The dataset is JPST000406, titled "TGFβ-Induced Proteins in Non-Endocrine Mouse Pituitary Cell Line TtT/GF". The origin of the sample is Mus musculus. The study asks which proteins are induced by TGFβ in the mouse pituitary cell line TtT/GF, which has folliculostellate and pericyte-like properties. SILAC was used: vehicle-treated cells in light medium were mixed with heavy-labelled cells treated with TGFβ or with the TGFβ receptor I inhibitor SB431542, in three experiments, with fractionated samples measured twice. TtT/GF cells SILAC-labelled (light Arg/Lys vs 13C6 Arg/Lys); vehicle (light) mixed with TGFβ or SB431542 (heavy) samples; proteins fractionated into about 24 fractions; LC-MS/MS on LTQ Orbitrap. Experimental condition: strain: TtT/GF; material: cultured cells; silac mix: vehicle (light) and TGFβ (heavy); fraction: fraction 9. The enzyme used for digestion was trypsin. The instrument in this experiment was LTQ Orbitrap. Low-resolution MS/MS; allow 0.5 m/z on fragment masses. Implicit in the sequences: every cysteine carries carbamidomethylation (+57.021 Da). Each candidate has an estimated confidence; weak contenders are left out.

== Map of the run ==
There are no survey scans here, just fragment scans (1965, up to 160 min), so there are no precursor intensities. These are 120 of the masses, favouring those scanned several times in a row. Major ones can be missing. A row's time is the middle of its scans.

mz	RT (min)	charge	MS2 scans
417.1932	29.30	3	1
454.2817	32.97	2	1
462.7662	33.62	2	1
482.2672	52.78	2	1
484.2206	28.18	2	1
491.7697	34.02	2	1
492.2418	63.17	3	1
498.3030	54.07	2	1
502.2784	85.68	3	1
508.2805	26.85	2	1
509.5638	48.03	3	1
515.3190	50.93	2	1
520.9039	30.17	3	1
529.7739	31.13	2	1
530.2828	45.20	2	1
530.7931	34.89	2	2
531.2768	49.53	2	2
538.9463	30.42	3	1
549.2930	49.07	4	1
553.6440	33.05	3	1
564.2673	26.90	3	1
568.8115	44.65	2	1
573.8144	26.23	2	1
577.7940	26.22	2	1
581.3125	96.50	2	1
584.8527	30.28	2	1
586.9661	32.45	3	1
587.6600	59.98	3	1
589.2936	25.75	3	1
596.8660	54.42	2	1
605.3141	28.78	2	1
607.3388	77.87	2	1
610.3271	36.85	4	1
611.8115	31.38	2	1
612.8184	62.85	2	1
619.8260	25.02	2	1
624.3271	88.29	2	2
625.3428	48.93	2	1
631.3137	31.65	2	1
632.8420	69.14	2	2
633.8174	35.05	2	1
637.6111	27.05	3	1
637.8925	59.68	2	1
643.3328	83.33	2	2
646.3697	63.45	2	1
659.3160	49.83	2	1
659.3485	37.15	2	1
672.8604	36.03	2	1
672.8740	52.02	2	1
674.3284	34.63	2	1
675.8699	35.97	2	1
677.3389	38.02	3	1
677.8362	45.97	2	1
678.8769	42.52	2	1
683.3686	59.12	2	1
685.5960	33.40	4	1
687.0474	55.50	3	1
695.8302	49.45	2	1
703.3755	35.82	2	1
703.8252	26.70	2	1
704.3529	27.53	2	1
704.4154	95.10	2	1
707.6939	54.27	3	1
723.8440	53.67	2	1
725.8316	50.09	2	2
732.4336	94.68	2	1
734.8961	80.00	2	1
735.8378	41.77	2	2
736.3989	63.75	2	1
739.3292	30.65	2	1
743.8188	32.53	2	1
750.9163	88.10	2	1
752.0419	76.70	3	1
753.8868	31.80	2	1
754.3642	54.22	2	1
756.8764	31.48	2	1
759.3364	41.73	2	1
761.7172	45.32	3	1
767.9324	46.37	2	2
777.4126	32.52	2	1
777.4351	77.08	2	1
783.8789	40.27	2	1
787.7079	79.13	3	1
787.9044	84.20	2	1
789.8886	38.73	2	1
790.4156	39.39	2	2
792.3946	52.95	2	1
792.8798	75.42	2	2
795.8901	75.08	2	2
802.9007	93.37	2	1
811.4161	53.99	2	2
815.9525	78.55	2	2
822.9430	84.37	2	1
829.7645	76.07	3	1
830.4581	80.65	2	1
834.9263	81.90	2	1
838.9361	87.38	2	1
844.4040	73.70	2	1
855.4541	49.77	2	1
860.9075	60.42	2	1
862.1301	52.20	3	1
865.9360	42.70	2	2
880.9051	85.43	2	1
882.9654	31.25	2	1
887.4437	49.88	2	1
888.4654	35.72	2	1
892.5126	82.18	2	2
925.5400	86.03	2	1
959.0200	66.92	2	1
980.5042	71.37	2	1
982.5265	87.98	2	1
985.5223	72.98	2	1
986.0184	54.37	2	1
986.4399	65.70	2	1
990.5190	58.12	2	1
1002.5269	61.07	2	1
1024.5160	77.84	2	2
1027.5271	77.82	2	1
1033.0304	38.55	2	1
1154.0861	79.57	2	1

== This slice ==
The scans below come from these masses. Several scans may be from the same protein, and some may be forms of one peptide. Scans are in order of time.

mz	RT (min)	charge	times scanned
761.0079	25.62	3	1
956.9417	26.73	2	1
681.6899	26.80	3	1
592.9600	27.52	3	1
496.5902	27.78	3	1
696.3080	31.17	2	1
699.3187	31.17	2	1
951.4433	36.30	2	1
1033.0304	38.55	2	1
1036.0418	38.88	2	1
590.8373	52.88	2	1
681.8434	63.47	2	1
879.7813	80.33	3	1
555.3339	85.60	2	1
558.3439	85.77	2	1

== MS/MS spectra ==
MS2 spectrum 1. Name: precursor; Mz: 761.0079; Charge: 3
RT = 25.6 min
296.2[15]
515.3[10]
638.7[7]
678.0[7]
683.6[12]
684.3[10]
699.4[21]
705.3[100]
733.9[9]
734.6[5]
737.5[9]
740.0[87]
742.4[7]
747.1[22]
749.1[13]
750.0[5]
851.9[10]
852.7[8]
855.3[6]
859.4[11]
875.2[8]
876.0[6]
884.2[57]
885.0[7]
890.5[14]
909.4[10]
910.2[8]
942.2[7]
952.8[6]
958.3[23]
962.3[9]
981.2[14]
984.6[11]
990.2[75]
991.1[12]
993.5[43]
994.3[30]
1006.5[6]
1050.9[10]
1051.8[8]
Matched peaks: 296.2 is y2 +DR(+6.02); 859.4 is y8; 1006.5 is y9 +M(+15.99); 855.3 is y18(2+); 884.2 is y19(2+) +G; 990.2 is y21(2+) +PD; 705.3 is y22(3+) +K(+6.02); 737.5 is y23(3+) +P; 515.3 is b5; 638.7 is b15(2+); 740.0 is b17(2+) +M(+15.99)G; 993.5 is b22(2+); 1050.9 is b23(2+) +D; 984.6 is b22-H2O(2+)
Sequence: APK(+6.02)PDGPGGGPGGSHM(+15.99)GGNYGDDR(+6.02) 0.80

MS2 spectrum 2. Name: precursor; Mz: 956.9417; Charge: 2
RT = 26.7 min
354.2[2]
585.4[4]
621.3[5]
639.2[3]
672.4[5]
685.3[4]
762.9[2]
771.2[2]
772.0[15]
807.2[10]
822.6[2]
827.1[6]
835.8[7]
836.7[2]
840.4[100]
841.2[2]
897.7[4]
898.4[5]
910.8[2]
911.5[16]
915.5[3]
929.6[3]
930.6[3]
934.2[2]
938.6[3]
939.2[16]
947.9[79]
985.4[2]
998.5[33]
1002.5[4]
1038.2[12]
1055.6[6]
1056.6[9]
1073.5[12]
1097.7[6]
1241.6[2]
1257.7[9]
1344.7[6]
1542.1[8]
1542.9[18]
Matched peaks: 585.4 is y5; 672.4 is y6 +S; 840.4 is y8 +PA; 911.5 is y9 +A; 998.5 is y10 +S; 1097.7 is y11 +V; 1257.7 is y12 +C; 1344.7 is y13 +S; 1542.9 is y15 +PT; 772.0 is y15(2+); 915.5 is b8; 1002.5 is b9 +S; 1073.5 is b10 +A; 1241.6 is b12 +PA; 822.6 is y8-H2O; 827.1 is y16-H2O(2+); 354.2 is b3-NH3; 639.2 is b6-NH3; 898.4 is b8-NH3; 985.4 is b9-NH3; 1055.6 is b10-H2O; 1056.6 is b10-NH3; 947.9 is parent-H2O(2+); 841.2 is y8 M+1
Sequence: QNQPTSCVSAPASSETSR(+6.02) 0.99

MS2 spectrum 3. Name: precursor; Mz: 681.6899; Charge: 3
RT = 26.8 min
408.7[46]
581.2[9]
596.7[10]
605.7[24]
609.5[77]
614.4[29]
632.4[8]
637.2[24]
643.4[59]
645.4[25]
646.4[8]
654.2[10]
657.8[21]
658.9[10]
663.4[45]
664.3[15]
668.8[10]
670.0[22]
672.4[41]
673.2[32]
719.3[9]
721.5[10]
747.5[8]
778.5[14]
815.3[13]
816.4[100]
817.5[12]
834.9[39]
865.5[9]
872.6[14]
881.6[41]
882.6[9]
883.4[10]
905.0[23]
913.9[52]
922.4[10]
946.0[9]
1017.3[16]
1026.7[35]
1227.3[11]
Matched peaks: 719.3 is y6; 816.4 is y7 +P; 408.7 is y7(2+); 1026.7 is y9 +PL; 581.2 is y10(2+) +K(+6.02); 721.5 is y13(2+) +HGS; 778.5 is y14(2+) +N; 834.9 is y15(2+) +L; 913.9 is y17(2+) +GT; 643.4 is y18(3+) +T; 883.4 is b9; 1017.3 is b10 +K(+6.02); 614.4 is b12(2+) +PL; 881.6 is b17(2+); 946.0 is b18(2+) +E; 905.0 is y17-H2O(2+); 872.6 is b17-H2O(2+); 817.5 is y7 M+1
Sequence: DTGTLNHGSK(+6.02)PLPPNPEEK(+6.02) 0.99

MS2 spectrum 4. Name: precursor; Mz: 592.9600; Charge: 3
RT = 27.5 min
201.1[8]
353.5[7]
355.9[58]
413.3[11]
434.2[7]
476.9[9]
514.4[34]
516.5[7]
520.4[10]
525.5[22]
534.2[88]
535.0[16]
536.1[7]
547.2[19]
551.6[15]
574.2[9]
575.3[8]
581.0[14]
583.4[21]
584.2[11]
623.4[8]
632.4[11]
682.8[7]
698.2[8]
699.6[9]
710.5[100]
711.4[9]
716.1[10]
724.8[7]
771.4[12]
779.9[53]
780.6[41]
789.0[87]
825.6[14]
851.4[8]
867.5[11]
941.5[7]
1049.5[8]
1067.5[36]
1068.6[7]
Matched peaks: 413.3 is y3 +TMR(+6.02); 514.4 is y4 +T; 710.5 is y6 +PV; 355.9 is y6(2+); 825.6 is y7 +D; 789.0 is y14(2+); 201.1 is b2 +TV; 851.4 is b8; 476.9 is b9(2+) +T; 1067.5 is b10 +D; 534.2 is b10(2+); 632.4 is b12(2+) +PV; 682.8 is b13(2+) +T; 716.1 is y13-H2O(2+); 1049.5 is b10-H2O; 525.5 is b10-H2O(2+); 623.4 is b12-H2O(2+); 711.4 is y6 M+1; 1068.6 is b10 M+1
Sequence: TVQQHAGETDPVTTMR(+6.02) 0.90

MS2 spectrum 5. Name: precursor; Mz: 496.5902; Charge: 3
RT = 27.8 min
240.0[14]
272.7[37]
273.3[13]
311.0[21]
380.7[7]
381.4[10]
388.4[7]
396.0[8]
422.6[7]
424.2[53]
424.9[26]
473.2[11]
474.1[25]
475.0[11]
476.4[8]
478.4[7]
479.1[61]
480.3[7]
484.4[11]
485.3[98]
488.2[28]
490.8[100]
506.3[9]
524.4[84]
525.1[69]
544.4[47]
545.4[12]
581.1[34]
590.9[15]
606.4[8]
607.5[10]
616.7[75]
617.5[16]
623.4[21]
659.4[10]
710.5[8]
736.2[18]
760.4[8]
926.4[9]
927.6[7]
Matched peaks: 544.4 is y4; 272.7 is y4(2+); 659.4 is y5 +D; 760.4 is y6 +T; 380.7 is y6(2+); 424.2 is y7(2+) +S; 474.1 is y8(2+) +V; 524.4 is y9(2+) +T; 581.1 is y10(2+) +L; 616.7 is y11(2+) +A; 607.5 is y11-H2O(2+); 240.0 is b2-NH3; 623.4 is b6-H2O; 926.4 is b9-H2O; 490.8 is parent-H2O(3+); 545.4 is y4 M+1; 927.6 is b9-H2O M+1
Sequence: QQALTVSTDPEHR(+6.02) 0.99

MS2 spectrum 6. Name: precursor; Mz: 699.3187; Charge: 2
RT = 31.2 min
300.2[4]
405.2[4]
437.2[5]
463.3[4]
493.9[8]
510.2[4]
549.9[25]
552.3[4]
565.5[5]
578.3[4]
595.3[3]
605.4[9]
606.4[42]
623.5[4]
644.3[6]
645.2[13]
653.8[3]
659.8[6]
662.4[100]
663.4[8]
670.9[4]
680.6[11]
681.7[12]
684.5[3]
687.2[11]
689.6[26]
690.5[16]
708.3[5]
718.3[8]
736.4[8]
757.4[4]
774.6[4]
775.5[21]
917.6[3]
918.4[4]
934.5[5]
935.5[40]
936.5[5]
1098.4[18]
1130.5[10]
Matched peaks: 405.2 is y3 +HDK(+6.02); 565.5 is y4 +C; 662.4 is y5 +P; 775.5 is y6 +L; 935.5 is y7 +C; 1098.4 is y8 +Y; 549.9 is y8(2+); 606.4 is y9(2+) +L; 670.9 is y10(2+) +E; 300.2 is b3 +GEL; 463.3 is b4 +Y; 736.4 is b6 +CL; 1130.5 is b9 +PCH; 644.3 is y5-H2O; 757.4 is y6-H2O; 917.6 is y7-H2O; 918.4 is y7-NH3; 605.4 is b5-H2O; 718.3 is b6-H2O; 595.3 is a5; 663.4 is y5 M+1; 936.5 is y7 M+1
Sequence: GELYCLPCHDK(+6.02) 0.99

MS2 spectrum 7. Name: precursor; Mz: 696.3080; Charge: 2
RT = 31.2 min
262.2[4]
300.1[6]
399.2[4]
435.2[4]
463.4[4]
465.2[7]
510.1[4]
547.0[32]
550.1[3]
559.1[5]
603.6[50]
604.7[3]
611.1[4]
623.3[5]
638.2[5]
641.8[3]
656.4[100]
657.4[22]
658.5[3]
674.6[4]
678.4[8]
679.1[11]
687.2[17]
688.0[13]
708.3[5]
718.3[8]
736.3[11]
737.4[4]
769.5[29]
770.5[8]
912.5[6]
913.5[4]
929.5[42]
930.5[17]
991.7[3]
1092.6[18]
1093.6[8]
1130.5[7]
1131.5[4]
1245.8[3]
Relative to scan 6, this peptide measures about 6.02 Da lighter. The peaks in common include scan 6's b3, b4, b6 and b9. Moved by the same mass: scan 6's y3 to 399.2, y4 to 559.1, y5 to 656.4, y6 to 769.5, y7 to 929.5.
Matched peaks: 262.2 is y2 +DK; 399.2 is y3 +H; 559.1 is y4 +C; 656.4 is y5 +P; 769.5 is y6 +L; 929.5 is y7 +C; 465.2 is y7(2+); 1092.6 is y8 +Y; 547.0 is y8(2+); 603.6 is y9(2+) +L; 300.1 is b3 +GEL; 463.4 is b4 +Y; 623.3 is b5 +C; 736.3 is b6 +L; 1130.5 is b9 +PCH; 638.2 is y5-H2O; 912.5 is y7-NH3; 718.3 is b6-H2O; 435.2 is a4; 708.3 is a6; 687.2 is parent-H2O(2+); 657.4 is y5 M+1; 737.4 is b6 M+1; 770.5 is y6 M+1; 913.5 is y7-NH3 M+1; 930.5 is y7 M+1; 1093.6 is y8 M+1; 1131.5 is b9 M+1
Sequence: GELYCLPCHDK 0.99

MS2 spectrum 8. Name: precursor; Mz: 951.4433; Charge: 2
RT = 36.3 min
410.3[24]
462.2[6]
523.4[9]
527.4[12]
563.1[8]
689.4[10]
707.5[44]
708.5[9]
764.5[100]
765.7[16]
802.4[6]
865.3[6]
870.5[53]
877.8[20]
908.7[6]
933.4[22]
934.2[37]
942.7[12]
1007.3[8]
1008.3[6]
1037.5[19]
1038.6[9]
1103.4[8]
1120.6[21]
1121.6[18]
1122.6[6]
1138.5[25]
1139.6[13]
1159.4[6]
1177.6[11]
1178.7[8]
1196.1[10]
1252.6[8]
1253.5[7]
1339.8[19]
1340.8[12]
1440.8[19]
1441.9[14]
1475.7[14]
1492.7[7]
Matched peaks: 410.3 is y3 +QTR(+6.02); 523.4 is y4 +I; 707.5 is y6 +PS; 764.5 is y7 +G; 877.8 is y8 +L; 1037.5 is y9 +C; 1252.6 is y11 +NT; 1339.8 is y12 +S; 1440.8 is y13 +T; 462.2 is b4; 865.3 is b8; 1138.5 is b10 +CL; 1492.7 is b14; 689.4 is y6-H2O; 1177.6 is b11-H2O; 1475.7 is b14-NH3; 1120.6 is b10-H2O or y10-H2O; 942.7 is parent-H2O(2+); 708.5 is y6 M+1; 765.7 is y7 M+1; 1038.6 is y9 M+1; 1139.6 is b10 M+1; 1178.7 is b11-H2O M+1; 1253.5 is y11 M+1; 1340.8 is y12 M+1; 1441.9 is y13 M+1
Sequence: SCDVTSNTCLGPSIQTR(+6.02) 0.99

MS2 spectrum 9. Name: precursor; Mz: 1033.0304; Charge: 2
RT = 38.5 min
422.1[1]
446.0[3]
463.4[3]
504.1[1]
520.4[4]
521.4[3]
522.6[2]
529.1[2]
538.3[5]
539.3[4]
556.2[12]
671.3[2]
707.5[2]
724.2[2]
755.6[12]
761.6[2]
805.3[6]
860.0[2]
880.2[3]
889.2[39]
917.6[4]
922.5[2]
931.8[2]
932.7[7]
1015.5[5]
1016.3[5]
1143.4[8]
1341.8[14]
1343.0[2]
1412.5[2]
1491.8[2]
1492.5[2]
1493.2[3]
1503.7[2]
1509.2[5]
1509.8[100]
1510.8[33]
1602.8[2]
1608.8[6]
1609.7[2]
Matched peaks: 463.4 is y4; 917.6 is y9; 1143.4 is y11 +PE; 1341.8 is y13 +PT; 1509.8 is y15 +PA; 755.6 is y15(2+); 1608.8 is y16 +V; 805.3 is y16(2+); 889.2 is y18(2+) +PA; 932.7 is y19(2+) +S; 556.2 is b6; 922.5 is b10; 1503.7 is b16; 1602.8 is b17 +V; 1491.8 is y15-H2O; 880.2 is y18-H2O(2+); 538.3 is b6-H2O; 1510.8 is y15 M+1; 1609.7 is y16 M+1
Sequence: NSSPAVPAPTPEGVQAVNTTK 0.99

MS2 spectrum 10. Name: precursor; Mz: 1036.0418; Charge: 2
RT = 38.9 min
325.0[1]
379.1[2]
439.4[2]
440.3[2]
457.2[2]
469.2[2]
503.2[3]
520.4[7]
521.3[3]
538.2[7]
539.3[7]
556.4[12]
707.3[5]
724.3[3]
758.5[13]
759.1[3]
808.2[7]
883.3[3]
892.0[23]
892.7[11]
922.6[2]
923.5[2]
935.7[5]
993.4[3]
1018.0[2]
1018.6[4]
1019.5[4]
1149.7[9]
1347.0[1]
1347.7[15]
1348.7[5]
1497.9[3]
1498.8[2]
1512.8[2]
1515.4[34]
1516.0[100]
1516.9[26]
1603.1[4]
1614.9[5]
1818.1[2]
Against scan 9, the neutral mass is about 6.02 Da heavier. The peaks in common include that scan's b6 and b10. Shifted by that mass: that scan's y4 to 469.2, y9 to 923.5, y11 to 1149.7, y13 to 1347.7, y15 to 1516.0.
Matched peaks: 469.2 is y4; 923.5 is y9; 1149.7 is y11 +PE; 1347.7 is y13 +PT; 1516.0 is y15 +PA; 758.5 is y15(2+); 1614.9 is y16 +V; 808.2 is y16(2+); 892.0 is y18(2+) +PA; 935.7 is y19(2+) +S; 457.2 is b5; 556.4 is b6 +V; 724.3 is b8 +PA; 922.6 is b10 +PT; 1497.9 is y15-H2O; 883.3 is y18-H2O(2+); 440.3 is b5-NH3; 538.2 is b6-H2O; 539.3 is b6-NH3; 707.3 is b8-NH3; 1348.7 is y13 M+1; 1516.9 is y15 M+1
Sequence: NSSPAVPAPTPEGVQAVNTTK(+6.02) 0.99

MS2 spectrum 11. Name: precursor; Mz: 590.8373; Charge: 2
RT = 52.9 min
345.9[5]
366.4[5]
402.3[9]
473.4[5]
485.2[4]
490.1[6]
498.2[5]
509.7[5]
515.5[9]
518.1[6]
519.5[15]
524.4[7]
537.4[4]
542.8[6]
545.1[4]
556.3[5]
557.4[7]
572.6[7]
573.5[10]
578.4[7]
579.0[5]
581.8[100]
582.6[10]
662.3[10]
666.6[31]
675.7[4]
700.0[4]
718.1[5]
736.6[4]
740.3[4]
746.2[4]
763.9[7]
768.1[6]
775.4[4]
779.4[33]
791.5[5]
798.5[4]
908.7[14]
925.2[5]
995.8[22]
Matched peaks: 519.5 is y5; 666.6 is y6 +F; 779.4 is y7 +L; 908.7 is y8 +E; 995.8 is y9 +S; 402.3 is b4; 515.5 is b5 +L; 662.3 is b6 +F; 581.8 is parent-H2O(2+)
Sequence: NASELFPAVVK(+6.02) 0.99

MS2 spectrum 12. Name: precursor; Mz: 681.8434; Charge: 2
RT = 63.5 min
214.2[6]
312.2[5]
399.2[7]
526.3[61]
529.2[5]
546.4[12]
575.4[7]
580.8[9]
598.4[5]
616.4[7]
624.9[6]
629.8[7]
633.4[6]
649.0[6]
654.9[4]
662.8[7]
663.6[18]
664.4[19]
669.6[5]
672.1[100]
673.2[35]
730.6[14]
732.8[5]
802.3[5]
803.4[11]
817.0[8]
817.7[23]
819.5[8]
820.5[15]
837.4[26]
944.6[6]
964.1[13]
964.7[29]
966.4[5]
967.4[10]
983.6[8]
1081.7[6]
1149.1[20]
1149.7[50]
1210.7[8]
Matched peaks: 526.3 is y4; 730.6 is y6 +GF; 817.7 is y7 +S; 964.7 is y8 +F; 1149.7 is y10 +GQ; 575.4 is y10(2+); 624.9 is y11(2+) +V; 214.2 is b2 +NV; 399.2 is b4 +GQ; 546.4 is b5 +F; 633.4 is b6 +S; 837.4 is b8 +GF; 1081.7 is b10 +PF; 1210.7 is b11 +E; 529.2 is b5-NH3; 819.5 is b8-H2O; 820.5 is b8-NH3
Sequence: NVGQFSGFPFEK(+6.02) 0.99

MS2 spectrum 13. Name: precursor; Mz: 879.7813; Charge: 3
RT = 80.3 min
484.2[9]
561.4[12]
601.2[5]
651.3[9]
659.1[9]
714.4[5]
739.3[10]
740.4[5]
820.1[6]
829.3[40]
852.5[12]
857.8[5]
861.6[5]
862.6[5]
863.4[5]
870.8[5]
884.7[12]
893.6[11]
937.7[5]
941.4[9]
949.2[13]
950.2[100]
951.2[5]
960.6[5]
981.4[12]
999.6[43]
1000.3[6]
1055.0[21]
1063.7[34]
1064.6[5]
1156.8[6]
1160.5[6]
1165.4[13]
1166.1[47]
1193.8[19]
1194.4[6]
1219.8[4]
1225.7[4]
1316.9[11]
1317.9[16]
Matched peaks: 561.4 is y5; 1219.8 is y11; 829.3 is y15(2+); 893.6 is y16(2+) +E; 950.2 is y17(2+) +L; 999.6 is y18(2+) +V; 1063.7 is y19(2+) +Q; 1166.1 is y21(2+) +GF; 739.3 is b6; 852.5 is b7 +L; 981.4 is b8 +E; 1193.8 is b21(2+); 820.1 is y15-H2O(2+); 884.7 is y16-H2O(2+); 1156.8 is y21-H2O(2+); 484.2 is a4; 941.4 is y17-H2O(2+) or y17-NH3(2+); 1055.0 is y19-H2O(2+) or y19-NH3(2+); 740.4 is b6 M+1
Sequence: FCGFQVLEPQLVYSIGHTPPDAR(+6.02) 0.90

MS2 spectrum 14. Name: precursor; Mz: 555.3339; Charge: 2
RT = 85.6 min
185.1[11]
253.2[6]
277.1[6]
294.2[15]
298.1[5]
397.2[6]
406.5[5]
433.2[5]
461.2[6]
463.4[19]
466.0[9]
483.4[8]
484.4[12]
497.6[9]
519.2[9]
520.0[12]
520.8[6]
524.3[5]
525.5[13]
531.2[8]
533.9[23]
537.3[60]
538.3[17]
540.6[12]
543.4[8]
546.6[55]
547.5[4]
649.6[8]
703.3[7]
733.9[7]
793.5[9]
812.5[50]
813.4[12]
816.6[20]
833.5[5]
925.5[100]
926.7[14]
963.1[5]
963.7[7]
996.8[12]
Matched peaks: 294.2 is y2 +FK; 649.6 is y5 +ELL; 812.5 is y6 +Y; 925.5 is y7 +I; 463.4 is y7(2+); 996.8 is y8 +A; 185.1 is b2 +IA; 298.1 is b3 +I; 461.2 is b4 +Y; 703.3 is b6 +EL; 816.6 is b7 +L; 963.7 is b8 +F; 277.1 is y2-NH3; 433.2 is a4; 546.6 is parent-H2O(2+); 813.4 is y6 M+1; 926.7 is y7 M+1
Sequence: IAIYELLFK 0.99

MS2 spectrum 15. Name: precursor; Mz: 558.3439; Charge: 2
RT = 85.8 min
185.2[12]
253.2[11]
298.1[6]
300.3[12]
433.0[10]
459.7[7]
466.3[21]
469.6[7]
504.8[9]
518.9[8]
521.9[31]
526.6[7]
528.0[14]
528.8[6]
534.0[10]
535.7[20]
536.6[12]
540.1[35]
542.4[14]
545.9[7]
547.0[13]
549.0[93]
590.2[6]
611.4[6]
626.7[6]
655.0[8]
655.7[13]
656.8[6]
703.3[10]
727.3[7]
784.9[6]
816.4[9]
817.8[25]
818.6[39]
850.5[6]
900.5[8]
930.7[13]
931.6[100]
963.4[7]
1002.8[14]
Relative to scan 14, the neutral mass is about 6.02 Da heavier. The peaks in common include that scan's b2, b3, b6 and b7. Moved by the same mass, divided by the ion's charge: that scan's y2 to 300.3, y5 to 655.7, y6 to 818.6, y7 to 931.6, y7(2+) to 466.3.
Matched peaks: 300.3 is y2 +FK(+6.02); 526.6 is y4 +LL; 655.7 is y5 +E; 818.6 is y6 +Y; 931.6 is y7 +I; 466.3 is y7(2+); 1002.8 is y8 +A; 185.2 is b2 +IA; 298.1 is b3 +I; 590.2 is b5 +YE; 703.3 is b6 +L; 816.4 is b7 +L; 549.0 is parent-H2O(2+); 656.8 is y5 M+1
Sequence: IAIYELLFK(+6.02) 0.99

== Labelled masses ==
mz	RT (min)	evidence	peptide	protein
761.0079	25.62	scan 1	APK(+6.02)PDGPGGGPGGSHM(+15.99)GGNYGDDR(+6.02) (uncertain)	Fus, if the peptide is right
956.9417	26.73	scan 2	QNQPTSCVSAPASSETSR(+6.02)	Ranbp2
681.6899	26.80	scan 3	DTGTLNHGSK(+6.02)PLPPNPEEK(+6.02)	Pak1
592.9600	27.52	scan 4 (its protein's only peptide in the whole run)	TVQQHAGETDPVTTMR(+6.02)	Hagh (rests on one peptide)
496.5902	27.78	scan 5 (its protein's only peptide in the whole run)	QQALTVSTDPEHR(+6.02)	Copb2 (rests on one peptide)
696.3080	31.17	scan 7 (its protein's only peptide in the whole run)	GELYCLPCHDK	Lims1 (or a close relative) (rests on one peptide)
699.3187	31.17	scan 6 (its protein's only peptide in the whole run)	GELYCLPCHDK(+6.02)	Lims1 (or a close relative) (rests on one peptide)
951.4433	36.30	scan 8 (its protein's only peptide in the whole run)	SCDVTSNTCLGPSIQTR(+6.02)	Thbs2 (rests on one peptide)
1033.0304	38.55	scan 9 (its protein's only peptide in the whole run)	NSSPAVPAPTPEGVQAVNTTK	Tcof1 (rests on one peptide)
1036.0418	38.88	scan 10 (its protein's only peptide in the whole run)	NSSPAVPAPTPEGVQAVNTTK(+6.02)	Tcof1 (rests on one peptide)
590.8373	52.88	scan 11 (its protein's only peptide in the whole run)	NASELFPAVVK(+6.02)	Ap3b1 (rests on one peptide)
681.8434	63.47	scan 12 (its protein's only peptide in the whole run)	NVGQFSGFPFEK(+6.02)	Dek (rests on one peptide)
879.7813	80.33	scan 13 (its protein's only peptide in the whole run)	FCGFQVLEPQLVYSIGHTPPDAR(+6.02)	Nqo1 (rests on one peptide)
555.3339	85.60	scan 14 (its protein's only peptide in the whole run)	IAIYELLFK	Rps10 (rests on one peptide)
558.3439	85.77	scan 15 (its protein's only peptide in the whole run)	IAIYELLFK(+6.02)	Rps10 (rests on one peptide)